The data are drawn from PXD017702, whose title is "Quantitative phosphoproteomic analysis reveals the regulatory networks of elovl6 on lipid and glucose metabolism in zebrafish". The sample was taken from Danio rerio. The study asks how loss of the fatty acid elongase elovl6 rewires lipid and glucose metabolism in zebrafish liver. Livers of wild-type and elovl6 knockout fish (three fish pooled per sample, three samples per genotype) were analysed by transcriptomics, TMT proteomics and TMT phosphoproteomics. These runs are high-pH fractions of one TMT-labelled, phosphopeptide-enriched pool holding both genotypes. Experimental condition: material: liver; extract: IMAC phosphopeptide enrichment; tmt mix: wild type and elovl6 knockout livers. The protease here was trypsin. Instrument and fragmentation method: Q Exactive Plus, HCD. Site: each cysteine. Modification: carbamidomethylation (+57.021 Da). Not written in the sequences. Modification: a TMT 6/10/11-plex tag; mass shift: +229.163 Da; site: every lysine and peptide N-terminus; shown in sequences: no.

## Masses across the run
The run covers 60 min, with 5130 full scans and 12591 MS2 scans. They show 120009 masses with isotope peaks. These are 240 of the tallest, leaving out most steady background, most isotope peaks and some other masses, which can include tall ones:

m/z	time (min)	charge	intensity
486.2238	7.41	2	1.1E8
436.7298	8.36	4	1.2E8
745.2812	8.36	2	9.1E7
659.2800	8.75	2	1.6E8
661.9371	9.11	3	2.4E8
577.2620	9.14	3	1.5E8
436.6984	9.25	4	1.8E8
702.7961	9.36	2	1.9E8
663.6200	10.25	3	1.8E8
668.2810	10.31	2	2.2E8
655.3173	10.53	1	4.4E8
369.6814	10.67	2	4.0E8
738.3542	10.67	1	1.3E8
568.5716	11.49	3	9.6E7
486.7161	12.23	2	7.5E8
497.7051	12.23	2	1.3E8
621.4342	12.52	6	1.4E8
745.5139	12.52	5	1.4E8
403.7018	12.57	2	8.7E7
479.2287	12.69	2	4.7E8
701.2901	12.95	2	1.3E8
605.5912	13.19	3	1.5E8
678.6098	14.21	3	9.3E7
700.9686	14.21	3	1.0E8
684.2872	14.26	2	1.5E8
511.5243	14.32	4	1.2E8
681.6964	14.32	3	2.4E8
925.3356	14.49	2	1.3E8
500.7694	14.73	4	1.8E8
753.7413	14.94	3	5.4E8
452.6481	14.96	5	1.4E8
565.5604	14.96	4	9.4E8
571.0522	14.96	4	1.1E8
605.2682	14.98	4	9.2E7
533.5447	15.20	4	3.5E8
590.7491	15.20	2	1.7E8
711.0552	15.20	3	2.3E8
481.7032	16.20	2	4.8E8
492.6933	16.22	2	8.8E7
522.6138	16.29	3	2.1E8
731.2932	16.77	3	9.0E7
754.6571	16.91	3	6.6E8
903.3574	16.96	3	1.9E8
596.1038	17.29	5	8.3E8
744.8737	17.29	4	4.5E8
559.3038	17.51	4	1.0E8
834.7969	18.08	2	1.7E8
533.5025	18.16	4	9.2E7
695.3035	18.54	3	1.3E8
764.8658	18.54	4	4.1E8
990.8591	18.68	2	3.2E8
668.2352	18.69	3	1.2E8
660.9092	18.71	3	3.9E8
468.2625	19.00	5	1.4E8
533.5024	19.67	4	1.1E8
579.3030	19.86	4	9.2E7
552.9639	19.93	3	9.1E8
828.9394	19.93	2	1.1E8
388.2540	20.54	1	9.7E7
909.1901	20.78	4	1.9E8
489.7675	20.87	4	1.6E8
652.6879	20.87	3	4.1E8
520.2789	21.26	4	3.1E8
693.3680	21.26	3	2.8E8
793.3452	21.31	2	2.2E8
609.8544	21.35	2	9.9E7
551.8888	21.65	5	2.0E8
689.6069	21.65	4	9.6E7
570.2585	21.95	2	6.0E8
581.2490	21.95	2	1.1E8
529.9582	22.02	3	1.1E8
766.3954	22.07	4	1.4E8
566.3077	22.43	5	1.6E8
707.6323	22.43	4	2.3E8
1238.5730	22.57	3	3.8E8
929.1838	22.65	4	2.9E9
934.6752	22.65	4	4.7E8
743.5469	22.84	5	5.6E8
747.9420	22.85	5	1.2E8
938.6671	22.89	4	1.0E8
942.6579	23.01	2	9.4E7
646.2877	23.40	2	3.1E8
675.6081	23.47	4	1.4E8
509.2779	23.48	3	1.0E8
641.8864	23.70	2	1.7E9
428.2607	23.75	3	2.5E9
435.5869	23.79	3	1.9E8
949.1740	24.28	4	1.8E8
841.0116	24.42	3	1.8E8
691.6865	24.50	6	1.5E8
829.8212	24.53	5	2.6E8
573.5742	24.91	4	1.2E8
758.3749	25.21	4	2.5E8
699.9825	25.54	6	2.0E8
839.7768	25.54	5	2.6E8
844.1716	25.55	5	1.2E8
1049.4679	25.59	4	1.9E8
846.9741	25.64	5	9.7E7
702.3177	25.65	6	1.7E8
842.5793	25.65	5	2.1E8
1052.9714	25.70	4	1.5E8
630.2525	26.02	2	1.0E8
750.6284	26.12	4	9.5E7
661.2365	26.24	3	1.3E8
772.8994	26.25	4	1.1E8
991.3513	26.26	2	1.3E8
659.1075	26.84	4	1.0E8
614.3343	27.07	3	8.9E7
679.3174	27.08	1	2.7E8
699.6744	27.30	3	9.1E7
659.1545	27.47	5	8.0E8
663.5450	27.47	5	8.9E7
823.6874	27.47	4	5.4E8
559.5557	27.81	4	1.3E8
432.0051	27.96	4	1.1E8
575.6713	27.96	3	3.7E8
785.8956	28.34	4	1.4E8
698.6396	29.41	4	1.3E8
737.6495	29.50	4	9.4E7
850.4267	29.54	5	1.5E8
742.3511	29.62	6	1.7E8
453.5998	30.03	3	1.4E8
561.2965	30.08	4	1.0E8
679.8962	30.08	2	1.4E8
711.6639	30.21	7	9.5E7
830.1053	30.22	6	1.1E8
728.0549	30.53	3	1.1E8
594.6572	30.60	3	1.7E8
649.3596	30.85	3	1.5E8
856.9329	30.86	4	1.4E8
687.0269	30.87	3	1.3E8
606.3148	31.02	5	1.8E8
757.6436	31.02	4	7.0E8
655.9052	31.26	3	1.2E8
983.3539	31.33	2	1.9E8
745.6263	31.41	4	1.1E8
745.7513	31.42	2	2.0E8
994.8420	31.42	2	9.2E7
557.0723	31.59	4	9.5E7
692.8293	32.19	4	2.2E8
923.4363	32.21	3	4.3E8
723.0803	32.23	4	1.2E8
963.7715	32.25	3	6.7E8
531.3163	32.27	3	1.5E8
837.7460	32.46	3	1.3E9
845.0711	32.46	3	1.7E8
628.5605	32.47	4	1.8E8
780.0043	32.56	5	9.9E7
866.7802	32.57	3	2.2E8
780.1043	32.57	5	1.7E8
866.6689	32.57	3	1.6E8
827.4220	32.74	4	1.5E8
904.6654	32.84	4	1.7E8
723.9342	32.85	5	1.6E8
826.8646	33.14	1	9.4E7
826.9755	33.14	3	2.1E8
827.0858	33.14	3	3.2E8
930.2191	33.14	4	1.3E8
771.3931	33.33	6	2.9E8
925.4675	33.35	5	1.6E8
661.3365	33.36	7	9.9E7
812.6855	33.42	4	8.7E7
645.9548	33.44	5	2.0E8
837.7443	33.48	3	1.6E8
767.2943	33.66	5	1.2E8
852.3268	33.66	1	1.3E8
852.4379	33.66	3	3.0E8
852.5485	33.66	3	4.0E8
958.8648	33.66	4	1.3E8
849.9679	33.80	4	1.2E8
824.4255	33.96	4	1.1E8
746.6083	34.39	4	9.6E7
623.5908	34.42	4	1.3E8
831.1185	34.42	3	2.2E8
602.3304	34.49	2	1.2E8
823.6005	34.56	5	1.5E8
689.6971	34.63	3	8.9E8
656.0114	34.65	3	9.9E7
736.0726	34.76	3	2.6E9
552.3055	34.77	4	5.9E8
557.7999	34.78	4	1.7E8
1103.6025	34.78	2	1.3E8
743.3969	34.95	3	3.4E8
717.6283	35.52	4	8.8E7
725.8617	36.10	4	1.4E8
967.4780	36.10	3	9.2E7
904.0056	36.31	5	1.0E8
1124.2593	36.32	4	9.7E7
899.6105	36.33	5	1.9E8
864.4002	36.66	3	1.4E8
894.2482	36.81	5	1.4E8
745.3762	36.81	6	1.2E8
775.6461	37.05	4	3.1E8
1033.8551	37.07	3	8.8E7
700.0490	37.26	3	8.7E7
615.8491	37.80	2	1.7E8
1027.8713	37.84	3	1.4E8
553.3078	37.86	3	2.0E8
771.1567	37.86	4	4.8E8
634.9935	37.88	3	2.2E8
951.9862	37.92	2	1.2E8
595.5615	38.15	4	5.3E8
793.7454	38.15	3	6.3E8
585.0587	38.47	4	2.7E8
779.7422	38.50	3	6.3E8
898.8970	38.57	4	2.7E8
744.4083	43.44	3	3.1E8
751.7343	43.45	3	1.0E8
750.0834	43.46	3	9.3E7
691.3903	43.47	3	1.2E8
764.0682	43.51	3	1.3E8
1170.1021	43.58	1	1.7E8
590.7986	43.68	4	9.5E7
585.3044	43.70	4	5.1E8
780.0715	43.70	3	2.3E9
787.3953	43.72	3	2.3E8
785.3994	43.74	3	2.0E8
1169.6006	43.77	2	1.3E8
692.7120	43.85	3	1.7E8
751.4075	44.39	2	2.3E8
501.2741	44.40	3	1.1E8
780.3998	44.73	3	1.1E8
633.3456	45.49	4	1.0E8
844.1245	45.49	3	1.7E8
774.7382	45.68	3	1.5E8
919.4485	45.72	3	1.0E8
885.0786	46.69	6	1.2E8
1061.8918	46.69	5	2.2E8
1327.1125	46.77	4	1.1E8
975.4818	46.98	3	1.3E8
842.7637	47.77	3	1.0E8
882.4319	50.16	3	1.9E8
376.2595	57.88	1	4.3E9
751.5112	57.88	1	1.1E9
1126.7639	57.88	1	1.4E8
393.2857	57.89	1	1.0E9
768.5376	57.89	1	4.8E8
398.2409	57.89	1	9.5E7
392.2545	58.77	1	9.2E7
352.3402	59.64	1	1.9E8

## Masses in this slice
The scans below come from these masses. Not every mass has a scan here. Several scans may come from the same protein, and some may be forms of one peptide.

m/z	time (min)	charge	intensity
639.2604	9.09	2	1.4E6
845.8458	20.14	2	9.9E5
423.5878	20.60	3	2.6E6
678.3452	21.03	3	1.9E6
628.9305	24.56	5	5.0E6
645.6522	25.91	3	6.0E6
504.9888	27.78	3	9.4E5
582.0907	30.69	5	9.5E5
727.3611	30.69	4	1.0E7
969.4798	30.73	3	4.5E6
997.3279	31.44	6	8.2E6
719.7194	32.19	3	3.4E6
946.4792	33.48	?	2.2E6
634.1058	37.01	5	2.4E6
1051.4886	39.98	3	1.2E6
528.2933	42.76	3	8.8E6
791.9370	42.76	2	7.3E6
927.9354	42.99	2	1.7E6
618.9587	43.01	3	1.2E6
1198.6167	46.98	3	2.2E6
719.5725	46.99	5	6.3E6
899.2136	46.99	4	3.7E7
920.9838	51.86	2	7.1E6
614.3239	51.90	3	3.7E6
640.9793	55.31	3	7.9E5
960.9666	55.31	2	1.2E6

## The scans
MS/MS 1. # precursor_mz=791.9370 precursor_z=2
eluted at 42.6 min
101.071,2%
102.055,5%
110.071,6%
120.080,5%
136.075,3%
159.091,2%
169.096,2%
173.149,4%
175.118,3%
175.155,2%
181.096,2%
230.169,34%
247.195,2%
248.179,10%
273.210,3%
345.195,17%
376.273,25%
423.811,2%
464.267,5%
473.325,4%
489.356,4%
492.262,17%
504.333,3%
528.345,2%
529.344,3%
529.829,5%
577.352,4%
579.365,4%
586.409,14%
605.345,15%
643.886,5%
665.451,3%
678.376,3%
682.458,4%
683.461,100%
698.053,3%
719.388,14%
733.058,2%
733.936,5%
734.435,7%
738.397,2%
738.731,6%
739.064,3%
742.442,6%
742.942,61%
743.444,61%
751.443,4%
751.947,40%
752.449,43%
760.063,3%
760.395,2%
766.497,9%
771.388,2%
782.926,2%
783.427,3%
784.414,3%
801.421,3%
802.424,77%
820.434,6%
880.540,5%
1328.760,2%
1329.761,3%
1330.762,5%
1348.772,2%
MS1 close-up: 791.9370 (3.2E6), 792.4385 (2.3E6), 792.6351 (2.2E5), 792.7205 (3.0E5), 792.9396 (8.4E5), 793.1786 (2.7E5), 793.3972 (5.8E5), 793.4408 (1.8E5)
Matched peaks:
immonium F 120.080
intact tag 230.169
b1 345.195
y1 376.273
a2 464.267
y2 489.356
b2 492.262
a3 577.352
y3 586.409
b3 605.345
y4-H2O 665.451
y4 683.461
b4 719.388
precursor-H3PO4++ 742.942
precursor-H3PO4++ isotope 743.444
y5-H3PO4 766.497
precursor-H2O++ 782.926
precursor-H2O++ isotope 783.427
b5-H3PO4 802.424
y6-H3PO4 880.540
Possible identities: {"DFINT(+79.97)PPLK": 0.99}
From: RNA polymerase I-specific transcription initiation factor RRN3 (rrn3, A0A0R4ICI5)

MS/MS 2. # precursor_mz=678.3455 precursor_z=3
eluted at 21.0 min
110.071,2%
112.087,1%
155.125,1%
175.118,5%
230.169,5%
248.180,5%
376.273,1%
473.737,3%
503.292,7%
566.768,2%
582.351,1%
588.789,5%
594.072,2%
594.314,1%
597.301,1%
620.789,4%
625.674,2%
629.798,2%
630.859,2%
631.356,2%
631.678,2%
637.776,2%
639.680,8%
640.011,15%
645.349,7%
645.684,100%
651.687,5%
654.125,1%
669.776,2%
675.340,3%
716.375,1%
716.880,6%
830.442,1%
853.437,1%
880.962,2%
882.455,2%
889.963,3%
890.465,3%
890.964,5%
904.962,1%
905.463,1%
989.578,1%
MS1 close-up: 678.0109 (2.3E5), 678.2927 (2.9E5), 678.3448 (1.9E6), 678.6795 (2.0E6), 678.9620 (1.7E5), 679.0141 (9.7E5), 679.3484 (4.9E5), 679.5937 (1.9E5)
Matched peaks:
immonium R-NH3 112.087
y1 175.118
intact tag 230.169
y9++ 473.737
y5 503.292
y11++ 566.768
b7-H3PO4++ 630.859
b7-H3PO4++ isotope 631.356
precursor-H3PO4+++ 645.684
y7 675.340
b9-H3PO4++ 716.880
b12-H3PO4++ 830.442
b13-H3PO4++ 880.962
b5-H3PO4 989.578
Possible identities: {"FKS(+79.97)ADRDGDGVATR": 0.90}
From: Reticulocalbin 3, EF-hand calcium binding domain (rcn3, Q6IQR6)

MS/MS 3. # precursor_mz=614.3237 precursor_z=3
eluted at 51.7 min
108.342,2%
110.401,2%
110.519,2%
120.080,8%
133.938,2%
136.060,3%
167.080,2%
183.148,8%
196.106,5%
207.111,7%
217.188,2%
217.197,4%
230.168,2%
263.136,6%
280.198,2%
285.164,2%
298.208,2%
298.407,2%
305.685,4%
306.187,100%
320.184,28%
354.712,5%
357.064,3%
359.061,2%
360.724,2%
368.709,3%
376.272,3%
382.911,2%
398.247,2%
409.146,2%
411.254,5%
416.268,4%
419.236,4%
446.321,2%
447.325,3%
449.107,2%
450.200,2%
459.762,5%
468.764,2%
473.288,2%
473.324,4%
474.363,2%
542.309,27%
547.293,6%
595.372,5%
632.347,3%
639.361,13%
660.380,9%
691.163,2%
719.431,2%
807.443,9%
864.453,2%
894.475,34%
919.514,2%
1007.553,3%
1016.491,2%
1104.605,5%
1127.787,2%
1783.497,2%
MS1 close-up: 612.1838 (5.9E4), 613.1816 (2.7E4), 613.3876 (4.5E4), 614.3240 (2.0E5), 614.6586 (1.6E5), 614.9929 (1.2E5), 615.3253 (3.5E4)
Matched peaks:
immonium F 120.080
intact tag 230.168
y2 263.136
int(LQR) 398.247
b2 416.268
y3 419.236
b3 473.288
b4-H3PO4 542.309
y4 547.293
b5-H3PO4 639.361
y5 660.380
y6 807.443
y7 894.475
y8 1007.553
b8-H2O 1016.491
y9 1104.605
Possible identities: {"SVGS(+79.97)PPISFLQRPF": 0.99}
From: RNA polymerase I-specific transcription initiation factor RRN3 (rrn3, A0A0R4ICI5)

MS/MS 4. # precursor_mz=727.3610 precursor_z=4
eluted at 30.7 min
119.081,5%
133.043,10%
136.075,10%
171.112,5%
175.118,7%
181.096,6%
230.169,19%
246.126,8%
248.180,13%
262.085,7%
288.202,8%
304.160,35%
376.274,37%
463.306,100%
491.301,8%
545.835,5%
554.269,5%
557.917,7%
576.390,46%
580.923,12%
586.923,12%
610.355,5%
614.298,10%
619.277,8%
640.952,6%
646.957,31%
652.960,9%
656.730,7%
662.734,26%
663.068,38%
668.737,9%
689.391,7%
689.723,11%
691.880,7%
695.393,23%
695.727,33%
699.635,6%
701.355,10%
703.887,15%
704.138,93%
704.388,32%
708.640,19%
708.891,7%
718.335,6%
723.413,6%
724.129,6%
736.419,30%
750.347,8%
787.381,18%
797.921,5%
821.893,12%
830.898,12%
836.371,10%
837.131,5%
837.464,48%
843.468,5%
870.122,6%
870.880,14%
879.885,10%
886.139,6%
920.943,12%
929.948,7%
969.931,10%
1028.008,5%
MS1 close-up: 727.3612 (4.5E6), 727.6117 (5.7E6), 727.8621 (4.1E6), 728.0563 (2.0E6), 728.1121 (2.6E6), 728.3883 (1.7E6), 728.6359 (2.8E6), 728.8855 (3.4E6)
Matched peaks:
immonium C(cam) 133.043
immonium Y 136.075
intact tag 230.169
y1 376.274
y2 463.306
b10+++ 557.917
y3 576.390
b11+++ 586.923
b12+++ 619.277
b13+++ 652.960
b8-H3PO4++ 701.355
y4 736.419
b8++ 750.347
b10-H3PO4++ 787.381
b11-H3PO4++ 830.898
b10++ 836.371
y5 837.464
b11-H2O++ 870.880
b11++ 879.885
b13-H3PO4++ 929.948
b13-H2O++ 969.931
Possible identities: {"NKSES(+79.97)HYDGDSPTLTCLSK": 0.70, "NKS(+79.97)ESHYDGDSPTLTCLSK": 0.25}
From: TSC complex subunit 1a (tsc1a, A0ACD6B7X0)

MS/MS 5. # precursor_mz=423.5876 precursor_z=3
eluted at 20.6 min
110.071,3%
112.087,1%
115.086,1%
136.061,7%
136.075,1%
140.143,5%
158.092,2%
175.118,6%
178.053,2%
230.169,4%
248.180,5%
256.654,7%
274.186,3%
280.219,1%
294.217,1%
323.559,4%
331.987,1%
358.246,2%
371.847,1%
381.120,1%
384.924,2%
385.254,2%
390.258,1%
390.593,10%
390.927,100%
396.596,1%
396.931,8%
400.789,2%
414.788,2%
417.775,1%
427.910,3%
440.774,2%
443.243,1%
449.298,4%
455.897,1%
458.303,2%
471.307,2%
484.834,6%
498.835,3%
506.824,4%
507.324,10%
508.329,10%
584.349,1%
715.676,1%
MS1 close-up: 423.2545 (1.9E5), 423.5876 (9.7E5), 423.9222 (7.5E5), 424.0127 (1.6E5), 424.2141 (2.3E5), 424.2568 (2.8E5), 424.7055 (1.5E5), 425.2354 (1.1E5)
Matched peaks:
immonium R-NH3 112.087
y1-NH3 158.092
y1 175.118
intact tag 230.169
y2 274.186
b1++ 294.217
b3++ 358.246
precursor-H3PO4+++ 390.927
b4++ 414.788
b5-H3PO4++ 449.298
b6-H3PO4++ 498.835
y6-H3PO4 584.349
Possible identities: {"KAGIS(+79.97)VR": 0.70}
From: Mitochondrial cardiolipin hydrolase (pld6, A3KNW0), if the peptide is right

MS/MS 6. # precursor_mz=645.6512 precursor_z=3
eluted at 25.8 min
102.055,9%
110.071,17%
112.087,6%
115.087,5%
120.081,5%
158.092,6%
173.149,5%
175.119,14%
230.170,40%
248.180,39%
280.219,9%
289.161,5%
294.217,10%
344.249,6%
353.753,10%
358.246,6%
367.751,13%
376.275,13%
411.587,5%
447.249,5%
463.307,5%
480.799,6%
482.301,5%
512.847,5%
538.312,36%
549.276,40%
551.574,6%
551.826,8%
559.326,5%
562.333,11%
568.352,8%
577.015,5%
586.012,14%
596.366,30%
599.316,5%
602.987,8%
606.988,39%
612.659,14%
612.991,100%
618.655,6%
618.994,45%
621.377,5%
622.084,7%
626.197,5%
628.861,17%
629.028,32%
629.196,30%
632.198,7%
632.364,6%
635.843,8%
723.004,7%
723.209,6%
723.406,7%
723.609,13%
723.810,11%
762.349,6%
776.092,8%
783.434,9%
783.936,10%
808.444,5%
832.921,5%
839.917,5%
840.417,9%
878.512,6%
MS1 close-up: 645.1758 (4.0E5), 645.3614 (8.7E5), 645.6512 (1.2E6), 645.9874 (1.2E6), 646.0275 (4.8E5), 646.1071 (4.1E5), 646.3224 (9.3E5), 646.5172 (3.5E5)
Matched peaks:
immonium E 102.055
immonium R-NH3 112.087
immonium F 120.081
y1-NH3 158.092
y1 175.119
intact tag 230.170
y3 289.161
b1++ 294.217
b2++ 367.751
b4++ 480.799
b5++ 538.312
y5 549.276
precursor-H3PO4+++ 612.991
y8-H3PO4 762.349
Possible identities: {"KFPEDGSS(+79.97)PYGGR": 0.80, "KFPEDGS(+79.97)SPYGGR": 0.15}
From: Fructose-1,6-bisphosphatase 1 (fbp1b, Q7T337)

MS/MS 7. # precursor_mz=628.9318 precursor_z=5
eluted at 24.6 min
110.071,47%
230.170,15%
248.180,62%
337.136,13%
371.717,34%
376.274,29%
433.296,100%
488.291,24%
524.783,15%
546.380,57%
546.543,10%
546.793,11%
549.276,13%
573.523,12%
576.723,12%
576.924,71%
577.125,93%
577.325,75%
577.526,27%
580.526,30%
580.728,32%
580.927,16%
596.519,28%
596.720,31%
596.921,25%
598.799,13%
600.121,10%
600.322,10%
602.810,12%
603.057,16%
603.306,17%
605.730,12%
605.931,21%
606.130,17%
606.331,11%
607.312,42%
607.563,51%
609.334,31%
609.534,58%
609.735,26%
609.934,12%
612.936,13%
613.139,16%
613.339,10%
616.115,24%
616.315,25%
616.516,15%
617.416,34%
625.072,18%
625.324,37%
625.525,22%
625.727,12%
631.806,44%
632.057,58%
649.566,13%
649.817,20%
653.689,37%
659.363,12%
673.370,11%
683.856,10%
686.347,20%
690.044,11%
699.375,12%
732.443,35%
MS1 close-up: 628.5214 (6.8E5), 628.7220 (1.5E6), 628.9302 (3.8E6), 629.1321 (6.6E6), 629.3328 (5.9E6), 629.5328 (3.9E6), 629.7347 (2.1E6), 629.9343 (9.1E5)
Matched peaks:
immonium H 110.071
intact tag 230.170
y1 376.274
y2 433.296
y3 546.380
precursor-H3PO4^5 609.334
precursor-H3PO4^5 isotope 609.534
precursor-H3PO4^5 2nd isotope 609.735
precursor-H3PO4^5 3rd isotope 609.934
y4 617.416
precursor-H2O^5 625.324
precursor-NH3^5 625.525
precursor-NH3^5 isotope 625.727
b13+++ 686.347
y5 732.443
Possible identities: {"KGRPERPNS(+79.97)GYFEHSQDALGK": 0.50, "KGRPERPNSGYFEHS(+79.97)QDALGK": 0.35, "KGRPERPNSGY(+79.97)FEHSQDALGK": 0.05}
From: Tudor domain-containing protein 3 isoform X1 (tdrd3, A0ACD6B809)

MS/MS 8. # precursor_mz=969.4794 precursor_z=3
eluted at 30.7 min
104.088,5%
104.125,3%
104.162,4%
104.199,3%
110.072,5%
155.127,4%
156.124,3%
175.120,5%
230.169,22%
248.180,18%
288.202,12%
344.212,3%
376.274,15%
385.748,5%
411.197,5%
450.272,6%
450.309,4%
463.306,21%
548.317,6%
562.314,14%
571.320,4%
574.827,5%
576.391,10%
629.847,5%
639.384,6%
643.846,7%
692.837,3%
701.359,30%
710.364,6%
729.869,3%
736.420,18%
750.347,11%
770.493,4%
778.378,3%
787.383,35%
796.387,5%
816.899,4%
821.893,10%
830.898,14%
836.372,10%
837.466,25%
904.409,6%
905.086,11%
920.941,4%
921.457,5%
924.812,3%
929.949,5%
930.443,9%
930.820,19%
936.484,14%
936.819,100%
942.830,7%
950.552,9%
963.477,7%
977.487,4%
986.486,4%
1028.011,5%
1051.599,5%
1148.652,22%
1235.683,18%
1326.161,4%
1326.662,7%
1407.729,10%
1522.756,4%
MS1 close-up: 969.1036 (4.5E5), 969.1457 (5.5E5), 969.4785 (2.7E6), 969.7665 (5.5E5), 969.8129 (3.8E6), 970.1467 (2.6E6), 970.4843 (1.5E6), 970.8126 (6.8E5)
Matched peaks:
immonium H 110.072
intact tag 230.169
b1 344.212
y1 376.274
b3-H3PO4++ 385.748
b4-H3PO4++ 450.272
y2 463.306
b6-H3PO4++ 562.314
y8++ 574.827
y3 576.391
b7-H3PO4++ 643.846
b7++ 692.837
b8-H3PO4++ 701.359
b9-H3PO4++ 729.869
y4 736.420
b8++ 750.347
b3-H3PO4 770.493
b10-H3PO4++ 787.383
b11-H3PO4++ 830.898
b10++ 836.372
y5 837.466
b13-H3PO4++ 929.949
b13-H3PO4++ isotope 930.443
precursor-H3PO4+++ 936.819
y6 950.552
precursor-H2O+++ 963.477
b14-H3PO4++ 986.486
y7 1051.599
y8 1148.652
y9 1235.683
y11 1407.729
y12 1522.756
Possible identities: {"NKS(+79.97)ESHYDGDSPTLTCLSK": 0.95}
From: TSC complex subunit 1a (tsc1a, A0ACD6B7X0)

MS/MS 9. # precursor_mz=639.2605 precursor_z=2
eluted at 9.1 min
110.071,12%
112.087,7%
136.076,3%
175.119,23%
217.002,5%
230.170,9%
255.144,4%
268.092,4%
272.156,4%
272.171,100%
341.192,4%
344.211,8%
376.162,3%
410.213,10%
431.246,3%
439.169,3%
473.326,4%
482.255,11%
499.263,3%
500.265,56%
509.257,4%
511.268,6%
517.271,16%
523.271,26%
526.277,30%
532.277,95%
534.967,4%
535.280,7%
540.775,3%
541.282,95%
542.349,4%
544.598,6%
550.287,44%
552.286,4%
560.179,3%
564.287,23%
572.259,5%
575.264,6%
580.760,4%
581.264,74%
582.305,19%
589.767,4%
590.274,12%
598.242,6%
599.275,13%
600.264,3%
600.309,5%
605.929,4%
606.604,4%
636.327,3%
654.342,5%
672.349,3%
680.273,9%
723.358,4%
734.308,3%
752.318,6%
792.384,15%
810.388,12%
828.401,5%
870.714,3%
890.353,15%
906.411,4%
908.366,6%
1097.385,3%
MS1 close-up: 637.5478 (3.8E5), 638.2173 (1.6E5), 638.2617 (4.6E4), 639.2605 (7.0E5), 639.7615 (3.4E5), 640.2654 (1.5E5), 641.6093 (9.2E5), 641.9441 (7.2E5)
Matched peaks:
immonium R-NH3 112.087
y1 175.119
intact tag 230.170
y2-NH3 255.144
y2 272.171
y3-H3PO4 341.192
b1 344.211
b2 431.246
y3 439.169
b3-H3PO4 500.265
y6-H3PO4 582.305
precursor-H3PO4++ 590.274
b3 598.242
b5-H3PO4 654.342
y6 680.273
b5-H2O 734.308
b5 752.318
b7-H3PO4 908.366
Possible identities: {"NSS(+79.97)PGSS(+79.97)PR": 0.98}
From: Ubiquitin carboxyl-terminal hydrolase 32 (usp32, A0AB32T950)

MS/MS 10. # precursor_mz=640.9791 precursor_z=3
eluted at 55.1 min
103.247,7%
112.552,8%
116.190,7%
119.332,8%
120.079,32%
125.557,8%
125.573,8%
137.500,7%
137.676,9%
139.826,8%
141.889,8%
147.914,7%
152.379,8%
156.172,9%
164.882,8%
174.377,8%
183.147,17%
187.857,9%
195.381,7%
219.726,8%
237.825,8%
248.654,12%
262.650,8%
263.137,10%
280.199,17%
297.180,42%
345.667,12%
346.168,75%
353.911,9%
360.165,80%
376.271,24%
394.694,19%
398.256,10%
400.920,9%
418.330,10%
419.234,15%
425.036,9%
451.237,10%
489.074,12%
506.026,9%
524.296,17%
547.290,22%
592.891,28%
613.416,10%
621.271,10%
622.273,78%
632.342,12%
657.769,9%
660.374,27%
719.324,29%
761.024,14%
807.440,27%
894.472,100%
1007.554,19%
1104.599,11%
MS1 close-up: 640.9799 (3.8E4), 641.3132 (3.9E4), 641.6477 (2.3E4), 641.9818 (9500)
Relative to scan 3, the neutral mass is about 79.97 Da heavier. The peaks in common include that scan's y2, y3, y4, y5, y6, y7, y8 and y9.
Matched peaks:
immonium F 120.079
y2 263.137
b2-H3PO4 398.256
y3 419.234
y4 547.290
b4-H3PO4 622.273
y5 660.374
b5-H3PO4 719.324
y6 807.440
y7 894.472
y8 1007.554
y9 1104.599
Possible identities: {"S(+79.97)VGS(+79.97)PPISFLQRPF": 0.99}
From: RNA polymerase I-specific transcription initiation factor RRN3 (rrn3, A0A0R4ICI5)

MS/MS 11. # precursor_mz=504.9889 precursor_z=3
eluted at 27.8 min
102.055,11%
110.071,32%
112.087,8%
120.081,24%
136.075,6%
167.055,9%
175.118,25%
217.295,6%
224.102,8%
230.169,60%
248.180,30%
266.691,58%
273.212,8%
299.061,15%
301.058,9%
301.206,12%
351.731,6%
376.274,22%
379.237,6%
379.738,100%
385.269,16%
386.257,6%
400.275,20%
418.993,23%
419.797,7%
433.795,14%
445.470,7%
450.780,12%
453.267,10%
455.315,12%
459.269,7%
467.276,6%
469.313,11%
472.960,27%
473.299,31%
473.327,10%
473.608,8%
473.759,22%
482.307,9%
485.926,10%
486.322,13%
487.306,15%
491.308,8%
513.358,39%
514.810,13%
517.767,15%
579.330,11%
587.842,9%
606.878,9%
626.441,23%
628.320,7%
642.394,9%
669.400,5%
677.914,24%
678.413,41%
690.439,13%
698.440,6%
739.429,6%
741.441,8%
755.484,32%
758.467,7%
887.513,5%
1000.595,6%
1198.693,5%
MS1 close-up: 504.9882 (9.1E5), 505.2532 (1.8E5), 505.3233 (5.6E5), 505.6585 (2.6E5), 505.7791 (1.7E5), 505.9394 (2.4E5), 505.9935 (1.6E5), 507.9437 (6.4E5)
Matched peaks:
immonium E 102.055
immonium R-NH3 112.087
y1 175.118
intact tag 230.169
y2++ 266.691
a1 273.212
b1 301.206
y4++ 379.738
b2 400.275
int(IIEP) 453.267
b3 513.358
y8++ 606.878
b4 626.441
y4-NH3 741.441
b5 755.484
y4 758.467
y5 887.513
y6 1000.595
Possible identities: {"AVIIEPEKR": 0.99}
From: Fructose-1,6-bisphosphatase 1 (fbp1b, Q7T337)

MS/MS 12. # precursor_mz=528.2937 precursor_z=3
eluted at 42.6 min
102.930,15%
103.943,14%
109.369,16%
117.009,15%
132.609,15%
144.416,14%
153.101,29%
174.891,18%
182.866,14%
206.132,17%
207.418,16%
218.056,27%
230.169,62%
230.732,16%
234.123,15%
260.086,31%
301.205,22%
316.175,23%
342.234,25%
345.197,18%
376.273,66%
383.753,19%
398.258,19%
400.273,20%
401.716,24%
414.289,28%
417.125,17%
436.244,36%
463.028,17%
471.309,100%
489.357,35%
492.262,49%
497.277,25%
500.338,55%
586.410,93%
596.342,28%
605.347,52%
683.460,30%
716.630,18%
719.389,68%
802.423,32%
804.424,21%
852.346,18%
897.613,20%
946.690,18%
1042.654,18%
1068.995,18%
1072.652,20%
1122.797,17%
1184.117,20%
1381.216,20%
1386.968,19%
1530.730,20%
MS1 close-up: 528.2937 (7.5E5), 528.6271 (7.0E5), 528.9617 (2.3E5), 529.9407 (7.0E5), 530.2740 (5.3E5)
The same neutral mass as scan 1, in a different charge state and at about the same time. Shared peaks include scan 1's b1, b2, b3, b4, y1, y2, y3 and y4.
Matched peaks:
intact tag 230.169
y4++ 342.234
b1 345.197
y1 376.273
y5-H3PO4++ 383.753
y2 489.357
b2 492.262
y3 586.410
b3 605.347
y4 683.460
b4 719.389
b5-H3PO4 802.423
Possible identities: {"DFINT(+79.97)PPLK": 0.99}
From: RNA polymerase I-specific transcription initiation factor RRN3 (rrn3, A0A0R4ICI5)

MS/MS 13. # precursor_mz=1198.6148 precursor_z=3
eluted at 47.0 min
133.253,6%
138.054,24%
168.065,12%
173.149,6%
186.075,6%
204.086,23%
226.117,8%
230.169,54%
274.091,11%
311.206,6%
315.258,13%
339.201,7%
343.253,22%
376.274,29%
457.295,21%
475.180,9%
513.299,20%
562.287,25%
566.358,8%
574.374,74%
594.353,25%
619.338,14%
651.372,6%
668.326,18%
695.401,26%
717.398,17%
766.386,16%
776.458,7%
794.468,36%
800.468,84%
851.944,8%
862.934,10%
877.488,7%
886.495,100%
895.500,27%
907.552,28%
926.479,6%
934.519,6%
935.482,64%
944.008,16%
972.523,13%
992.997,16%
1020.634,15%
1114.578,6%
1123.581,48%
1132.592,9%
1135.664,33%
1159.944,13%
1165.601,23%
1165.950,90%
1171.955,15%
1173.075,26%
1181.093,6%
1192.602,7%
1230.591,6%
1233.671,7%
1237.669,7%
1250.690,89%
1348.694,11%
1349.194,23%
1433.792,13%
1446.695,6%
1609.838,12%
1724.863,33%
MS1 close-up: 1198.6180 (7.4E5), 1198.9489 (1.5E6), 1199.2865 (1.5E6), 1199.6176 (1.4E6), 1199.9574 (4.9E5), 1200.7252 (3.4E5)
Matched peaks:
int(PAG) 226.117
intact tag 230.169
a1 315.258
b4-H2O++ 339.201
b1 343.253
y1 376.274
b2 457.295
int(DDPF) 475.180
y7-H3PO4++ 513.299
y7++ 562.287
a3 566.358
y3 574.374
b3 594.353
y9-H3PO4++ 619.338
y9++ 668.326
b4 695.401
y11-H3PO4++ 717.398
y11++ 766.386
b5-H2O 776.458
b5 794.468
y5 800.468
b13++ 862.934
y15-H3PO4++ 886.495
b6 907.552
y15-H2O++ 926.479
y15++ 935.482
y16-H3PO4++ 944.008
y16++ 992.997
b7 1020.634
b8 1135.664
precursor-H3PO4+++ 1165.950
y20-H3PO4++ 1181.093
precursor-H2O+++ 1192.602
b9-NH3 1233.671
y9-H3PO4 1237.669
b9 1250.690
b23-H3PO4++ 1348.694
b23-H3PO4++ isotope 1349.194
y11-H3PO4 1433.792
b12 1609.838
b13 1724.863
Possible identities: {"INHTVILDDPFDDPAGLPVPDRS(+79.97)PEPTK": 0.99}
From: Peptidyl-prolyl cis-trans isomerase (ppil4, A5PM92)

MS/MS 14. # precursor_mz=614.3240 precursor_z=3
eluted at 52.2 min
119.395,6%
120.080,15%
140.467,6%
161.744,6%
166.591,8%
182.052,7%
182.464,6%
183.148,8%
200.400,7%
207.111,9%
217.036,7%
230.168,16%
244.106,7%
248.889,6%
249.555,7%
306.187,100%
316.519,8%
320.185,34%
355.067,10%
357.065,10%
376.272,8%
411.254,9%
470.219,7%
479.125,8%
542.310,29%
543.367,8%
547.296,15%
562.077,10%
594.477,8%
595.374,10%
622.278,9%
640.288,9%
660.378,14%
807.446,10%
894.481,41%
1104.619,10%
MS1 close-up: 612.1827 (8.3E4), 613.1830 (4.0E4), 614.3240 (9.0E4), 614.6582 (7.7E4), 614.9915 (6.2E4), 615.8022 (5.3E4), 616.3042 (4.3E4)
Matched peaks:
immonium F 120.080
intact tag 230.168
b4-H3PO4 542.310
y4 547.296
b4-H2O 622.278
b4 640.288
y5 660.378
y6 807.446
y7 894.481
y9 1104.619
Possible identities: {"S(+79.97)VGSPPISFLQRPF": 0.45, "SVGS(+79.97)PPISFLQRPF": 0.45}
From: RNA polymerase I-specific transcription initiation factor RRN3 (rrn3, A0A0R4ICI5)

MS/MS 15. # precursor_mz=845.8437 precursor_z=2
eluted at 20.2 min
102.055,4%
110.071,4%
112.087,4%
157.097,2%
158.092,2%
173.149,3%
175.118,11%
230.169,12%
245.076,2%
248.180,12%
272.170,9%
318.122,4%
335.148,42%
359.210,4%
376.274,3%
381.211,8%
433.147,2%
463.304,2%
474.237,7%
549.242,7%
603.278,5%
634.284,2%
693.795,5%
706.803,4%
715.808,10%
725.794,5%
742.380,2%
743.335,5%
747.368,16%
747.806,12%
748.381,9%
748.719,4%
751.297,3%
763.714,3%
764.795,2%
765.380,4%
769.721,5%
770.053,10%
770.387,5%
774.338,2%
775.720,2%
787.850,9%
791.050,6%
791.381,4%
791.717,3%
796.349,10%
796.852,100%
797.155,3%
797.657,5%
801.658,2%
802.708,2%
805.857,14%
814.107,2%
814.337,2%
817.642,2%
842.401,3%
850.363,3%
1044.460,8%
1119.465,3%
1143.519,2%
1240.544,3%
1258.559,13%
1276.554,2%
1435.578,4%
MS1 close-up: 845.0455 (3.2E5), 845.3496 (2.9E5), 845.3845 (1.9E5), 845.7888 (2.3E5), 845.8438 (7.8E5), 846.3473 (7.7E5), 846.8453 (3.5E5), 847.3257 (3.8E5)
Matched peaks:
immonium E 102.055
immonium R-NH3 112.087
y1-NH3 158.092
y1 175.118
intact tag 230.169
int(DE) 245.076
y2-NH3 318.122
y2 335.148
b1 359.210
y3-NH3 433.147
b2 474.237
y4 549.242
b3 603.278
b5-H3PO4 743.335
y6 751.297
precursor-H3PO4++ 796.852
b6-H3PO4 842.401
y7 850.363
b8-H3PO4 1044.460
y10-H3PO4 1119.465
b10-H3PO4 1258.559
Possible identities: {"EDEAS(+79.97)VSDVDCR": 0.99}
From: Ceramide kinase (cerk, A5WVZ0)

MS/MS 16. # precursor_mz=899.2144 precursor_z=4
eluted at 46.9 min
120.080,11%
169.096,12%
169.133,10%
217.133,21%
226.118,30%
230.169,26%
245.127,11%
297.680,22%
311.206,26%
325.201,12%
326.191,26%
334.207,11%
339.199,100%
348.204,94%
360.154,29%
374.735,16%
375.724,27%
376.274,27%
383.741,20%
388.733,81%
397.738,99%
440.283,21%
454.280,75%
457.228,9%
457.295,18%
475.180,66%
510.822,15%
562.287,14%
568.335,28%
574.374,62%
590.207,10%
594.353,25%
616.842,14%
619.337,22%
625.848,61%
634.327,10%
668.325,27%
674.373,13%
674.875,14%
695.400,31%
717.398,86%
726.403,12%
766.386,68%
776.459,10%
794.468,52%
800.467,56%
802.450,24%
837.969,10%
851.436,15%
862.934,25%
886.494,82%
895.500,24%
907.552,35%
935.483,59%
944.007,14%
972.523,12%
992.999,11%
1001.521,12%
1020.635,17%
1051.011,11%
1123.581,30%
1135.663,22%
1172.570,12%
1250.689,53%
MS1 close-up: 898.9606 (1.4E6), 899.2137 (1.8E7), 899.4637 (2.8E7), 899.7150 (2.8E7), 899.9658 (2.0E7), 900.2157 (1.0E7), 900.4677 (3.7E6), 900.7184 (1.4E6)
Same neutral mass as scan 13, in a different charge state and at about the same time. Recurring here: scan 13's y1, y3, y5, y7++, y9++, y11++, y15++ and y16++.
Matched peaks:
immonium F 120.080
int(PA) 169.096
int(PF-CO) 217.133
int(PAG) 226.118
intact tag 230.169
int(PF) 245.127
b3++ 297.680
b4-H2O++ 339.199
b4++ 348.204
int(DPF) 360.154
y1 376.274
b5-H2O++ 388.733
b5++ 397.738
b6++ 454.280
int(ILDD) 457.228
b2 457.295
int(DDPF) 475.180
b7++ 510.822
y7++ 562.287
b8++ 568.335
y3 574.374
b3 594.353
b9-H2O++ 616.842
y9-H3PO4++ 619.337
b9++ 625.848
y9++ 668.325
b10++ 674.373
b10++ isotope 674.875
b4 695.400
y11-H3PO4++ 717.398
y11++ 766.386
b5-H2O 776.459
b5 794.468
y5 800.467
y13-H3PO4++ 802.450
y14-H3PO4++ 837.969
y13++ 851.436
b13++ 862.934
y15-H3PO4++ 886.494
b6 907.552
y15++ 935.483
y16-H3PO4++ 944.007
y16++ 992.999
y17-H3PO4++ 1001.521
b7 1020.635
b8 1135.663
y19++ 1172.570
b9 1250.689
Possible identities: {"INHTVILDDPFDDPAGLPVPDRS(+79.97)PEPTK": 0.99}
From: Peptidyl-prolyl cis-trans isomerase (ppil4, A5PM92)

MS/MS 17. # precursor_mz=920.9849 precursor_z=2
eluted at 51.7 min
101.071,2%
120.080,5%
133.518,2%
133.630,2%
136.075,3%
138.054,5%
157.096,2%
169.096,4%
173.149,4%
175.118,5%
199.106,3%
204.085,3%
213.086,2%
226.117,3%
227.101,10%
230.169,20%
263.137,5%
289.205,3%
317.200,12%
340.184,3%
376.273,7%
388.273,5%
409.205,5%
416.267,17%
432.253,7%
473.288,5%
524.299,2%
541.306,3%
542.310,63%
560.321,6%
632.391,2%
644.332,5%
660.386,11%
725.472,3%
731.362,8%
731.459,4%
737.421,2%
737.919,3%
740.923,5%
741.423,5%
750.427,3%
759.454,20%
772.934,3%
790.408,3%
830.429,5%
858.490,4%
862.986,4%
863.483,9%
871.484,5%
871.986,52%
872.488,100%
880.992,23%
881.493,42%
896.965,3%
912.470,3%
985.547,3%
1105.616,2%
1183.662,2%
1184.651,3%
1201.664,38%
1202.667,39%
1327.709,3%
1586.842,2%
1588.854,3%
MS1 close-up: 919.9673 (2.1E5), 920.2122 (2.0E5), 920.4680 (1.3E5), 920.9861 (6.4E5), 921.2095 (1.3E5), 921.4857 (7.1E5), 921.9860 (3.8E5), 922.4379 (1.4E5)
The same neutral mass as scan 3, in a different charge state and at about the same time. Recurring here: that scan's b2, b3 and y2.
Matched peaks:
immonium Q 101.071
immonium F 120.080
intact tag 230.169
y2 263.137
a1 289.205
b1 317.200
a2 388.273
b2 416.267
b3 473.288
b4-H3PO4 542.310
b12-H3PO4++ 740.923
b12-H3PO4++ isotope 741.423
precursor-H3PO4++ 871.986
precursor-H3PO4++ isotope 872.488
precursor-NH3++ 912.470
y10-H2O 1183.662
y10 1201.664
y10 isotope 1202.667
y12-H3PO4 1327.709
Possible identities: {"SVGS(+79.97)PPISFLQRPF": 0.90}
From: RNA polymerase I-specific transcription initiation factor RRN3 (rrn3, A0A0R4ICI5)

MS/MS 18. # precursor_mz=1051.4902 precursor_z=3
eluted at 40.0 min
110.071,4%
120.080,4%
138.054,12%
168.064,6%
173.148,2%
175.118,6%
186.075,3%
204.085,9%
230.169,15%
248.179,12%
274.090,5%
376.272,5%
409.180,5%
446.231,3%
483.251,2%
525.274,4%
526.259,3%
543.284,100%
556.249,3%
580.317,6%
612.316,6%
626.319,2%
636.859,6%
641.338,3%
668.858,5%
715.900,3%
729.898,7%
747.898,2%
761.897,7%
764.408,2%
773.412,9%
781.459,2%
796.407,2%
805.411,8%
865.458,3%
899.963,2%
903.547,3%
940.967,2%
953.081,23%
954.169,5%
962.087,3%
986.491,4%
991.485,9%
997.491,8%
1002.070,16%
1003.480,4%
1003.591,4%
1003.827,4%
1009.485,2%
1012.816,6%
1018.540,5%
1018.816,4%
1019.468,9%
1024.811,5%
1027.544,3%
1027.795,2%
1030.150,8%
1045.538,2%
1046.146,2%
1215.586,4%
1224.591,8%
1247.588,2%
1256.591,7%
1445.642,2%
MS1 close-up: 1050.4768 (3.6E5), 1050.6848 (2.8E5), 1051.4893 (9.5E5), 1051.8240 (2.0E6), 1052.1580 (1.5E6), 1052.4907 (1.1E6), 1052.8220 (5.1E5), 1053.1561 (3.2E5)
Matched peaks:
y1 175.118
intact tag 230.169
y4 446.231
y5-H2O 525.274
y5-NH3 526.259
y5 543.284
b7++ 612.316
y6-H3PO4 626.319
b8++ 668.858
b9++ 761.897
b10-H2O++ 796.407
b10++ 805.411
b13++ 940.967
precursor-H3PO4+++ 1018.816
precursor-CH4SO+++ 1030.150
b19-H3PO4++ 1256.591
y14-H3PO4 1445.642
Possible identities: {"SSGM(+15.99)KEELWSPSSICGMST(+79.97)PPSSR": 0.75, "SSGM(+15.99)KEELWSPSSICGMS(+79.97)TPPSSR": 0.10}
From: TSC complex subunit 1a (tsc1a, A0ACD6B7X0)

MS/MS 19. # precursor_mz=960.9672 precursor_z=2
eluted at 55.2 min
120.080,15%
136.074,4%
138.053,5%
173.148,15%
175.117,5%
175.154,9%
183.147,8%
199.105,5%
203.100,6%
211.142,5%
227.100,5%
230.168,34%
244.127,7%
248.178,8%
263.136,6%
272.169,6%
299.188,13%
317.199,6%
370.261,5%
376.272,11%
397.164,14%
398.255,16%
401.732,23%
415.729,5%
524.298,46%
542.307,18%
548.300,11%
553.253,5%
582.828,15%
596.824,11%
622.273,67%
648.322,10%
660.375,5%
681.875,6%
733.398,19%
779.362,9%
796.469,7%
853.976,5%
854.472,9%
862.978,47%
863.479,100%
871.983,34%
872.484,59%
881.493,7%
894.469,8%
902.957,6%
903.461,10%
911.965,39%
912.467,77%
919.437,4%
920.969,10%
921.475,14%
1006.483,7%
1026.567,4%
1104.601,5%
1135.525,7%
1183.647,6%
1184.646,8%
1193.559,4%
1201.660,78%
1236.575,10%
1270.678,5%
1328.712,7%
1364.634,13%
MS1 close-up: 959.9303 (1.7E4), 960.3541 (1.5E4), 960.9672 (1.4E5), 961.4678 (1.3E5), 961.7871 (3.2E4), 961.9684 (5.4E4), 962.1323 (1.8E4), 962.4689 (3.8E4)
The same neutral mass as scan 10, at another charge and at about the same time. The peaks in common include that scan's y2, y5, y7 and y9.
Matched peaks:
immonium F 120.080
intact tag 230.168
y2 263.136
b1 397.164
b2-H3PO4 398.255
b3 553.253
b4-H3PO4 622.273
y5 660.375
y7 894.469
precursor-H3PO4++ 911.965
precursor-H3PO4++ isotope 912.467
y9 1104.601
y10-H2O 1183.647
y10-H2O isotope 1184.646
y10 1201.660
y11-H3PO4 1270.678
Possible identities: {"S(+79.97)VGS(+79.97)PPISFLQRPF": 0.99}
From: RNA polymerase I-specific transcription initiation factor RRN3 (rrn3, A0A0R4ICI5)

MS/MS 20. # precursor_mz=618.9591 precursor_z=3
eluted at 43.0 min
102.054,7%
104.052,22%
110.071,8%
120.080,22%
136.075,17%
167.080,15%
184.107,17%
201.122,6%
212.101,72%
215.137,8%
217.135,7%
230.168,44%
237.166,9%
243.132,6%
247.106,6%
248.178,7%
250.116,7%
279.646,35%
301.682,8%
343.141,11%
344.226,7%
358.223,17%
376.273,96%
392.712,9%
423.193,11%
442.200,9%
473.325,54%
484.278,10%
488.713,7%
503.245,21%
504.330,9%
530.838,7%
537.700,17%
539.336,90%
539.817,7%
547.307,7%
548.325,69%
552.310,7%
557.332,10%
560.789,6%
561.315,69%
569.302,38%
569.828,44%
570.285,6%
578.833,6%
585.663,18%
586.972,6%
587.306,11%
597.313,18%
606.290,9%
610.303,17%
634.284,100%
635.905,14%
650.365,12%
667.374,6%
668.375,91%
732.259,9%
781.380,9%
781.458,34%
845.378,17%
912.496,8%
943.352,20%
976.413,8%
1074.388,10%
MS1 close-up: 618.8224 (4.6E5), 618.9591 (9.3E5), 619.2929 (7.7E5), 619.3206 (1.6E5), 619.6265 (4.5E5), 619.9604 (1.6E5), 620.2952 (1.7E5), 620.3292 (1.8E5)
Matched peaks:
immonium E 102.054
immonium M 104.052
immonium Y 136.075
int(PN-CO) 184.107
int(PN) 212.101
int(LE-CO) 215.137
intact tag 230.168
int(LE) 243.132
int(MPN) 343.141
y1 376.273
b3-H3PO4 503.245
y2 539.336
b4-H3PO4 634.284
y3-H2O 650.365
y3 668.375
b4 732.259
y4 781.458
b6-H3PO4 845.378
y5 912.496
b6 943.352
b7-H3PO4 976.413
b7 1074.388
Possible identities: {"GM(+15.99)S(+79.97)MPNMLEYK": 0.98}
From: Actin-binding LIM protein 1 isoform X1 (ablim1b, A0AC58GVF0)

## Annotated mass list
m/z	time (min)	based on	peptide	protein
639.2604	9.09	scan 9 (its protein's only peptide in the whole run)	NSS(+79.97)PGSS(+79.97)PR	usp32 (rests on one peptide)
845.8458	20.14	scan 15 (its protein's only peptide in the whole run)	EDEAS(+79.97)VSDVDCR	cerk (rests on one peptide)
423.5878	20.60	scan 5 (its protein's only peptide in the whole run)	KAGIS(+79.97)VR (uncertain)	pld6, if the peptide is right (rests on one peptide)
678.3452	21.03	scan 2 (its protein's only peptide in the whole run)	FKS(+79.97)ADRDGDGVATR	rcn3 (rests on one peptide)
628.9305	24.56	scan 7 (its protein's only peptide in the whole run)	KGRPERPNS(+79.97)GYFEHSQDALGK (site uncertain)	tdrd3 (rests on one peptide)
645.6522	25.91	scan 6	KFPEDGSS(+79.97)PYGGR (site uncertain)	fbp1b
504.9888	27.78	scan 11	AVIIEPEKR	fbp1b
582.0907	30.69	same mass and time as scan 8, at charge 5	NKS(+79.97)ESHYDGDSPTLTCLSK	tsc1a
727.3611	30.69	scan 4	NKSES(+79.97)HYDGDSPTLTCLSK (site uncertain)	tsc1a
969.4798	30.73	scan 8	NKS(+79.97)ESHYDGDSPTLTCLSK	tsc1a
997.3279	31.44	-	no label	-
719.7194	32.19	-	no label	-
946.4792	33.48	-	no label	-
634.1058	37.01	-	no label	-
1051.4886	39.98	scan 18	SSGM(+15.99)KEELWSPSSICGMST(+79.97)PPSSR (site uncertain)	tsc1a
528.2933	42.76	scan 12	DFINT(+79.97)PPLK	rrn3
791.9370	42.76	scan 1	DFINT(+79.97)PPLK	rrn3
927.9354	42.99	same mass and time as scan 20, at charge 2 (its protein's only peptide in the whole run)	GM(+15.99)S(+79.97)MPNMLEYK	ablim1b (rests on one peptide)
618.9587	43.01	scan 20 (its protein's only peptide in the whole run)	GM(+15.99)S(+79.97)MPNMLEYK	ablim1b (rests on one peptide)
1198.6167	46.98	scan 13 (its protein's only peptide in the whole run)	INHTVILDDPFDDPAGLPVPDRS(+79.97)PEPTK	ppil4 (rests on one peptide)
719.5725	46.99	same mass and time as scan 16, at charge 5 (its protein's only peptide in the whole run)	INHTVILDDPFDDPAGLPVPDRS(+79.97)PEPTK	ppil4 (rests on one peptide)
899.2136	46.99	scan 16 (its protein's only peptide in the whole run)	INHTVILDDPFDDPAGLPVPDRS(+79.97)PEPTK	ppil4 (rests on one peptide)
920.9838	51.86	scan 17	SVGS(+79.97)PPISFLQRPF	rrn3
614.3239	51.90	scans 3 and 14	SVGS(+79.97)PPISFLQRPF	rrn3
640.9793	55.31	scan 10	S(+79.97)VGS(+79.97)PPISFLQRPF	rrn3
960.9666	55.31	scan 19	S(+79.97)VGS(+79.97)PPISFLQRPF	rrn3

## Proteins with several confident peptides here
- Scans 1, 3, 10, 12, 14, 17 and 19: 2 peptides of RNA polymerase I-specific transcription initiation factor RRN3 (rrn3, A0A0R4ICI5). These scans cover residues 7-15 and 599-612 of its 612 residues.
- Scans 4, 8 and 18: 2 peptides of TSC complex subunit 1a (tsc1a, A0ACD6B7X0). These scans cover residues 344-367 and 1063-1081 of its 1137 residues.
- Scans 6 and 11: 2 peptides of Fructose-1,6-bisphosphatase 1 (fbp1b, Q7T337). These scans cover residues 103-111 and 232-244 of its 337 residues.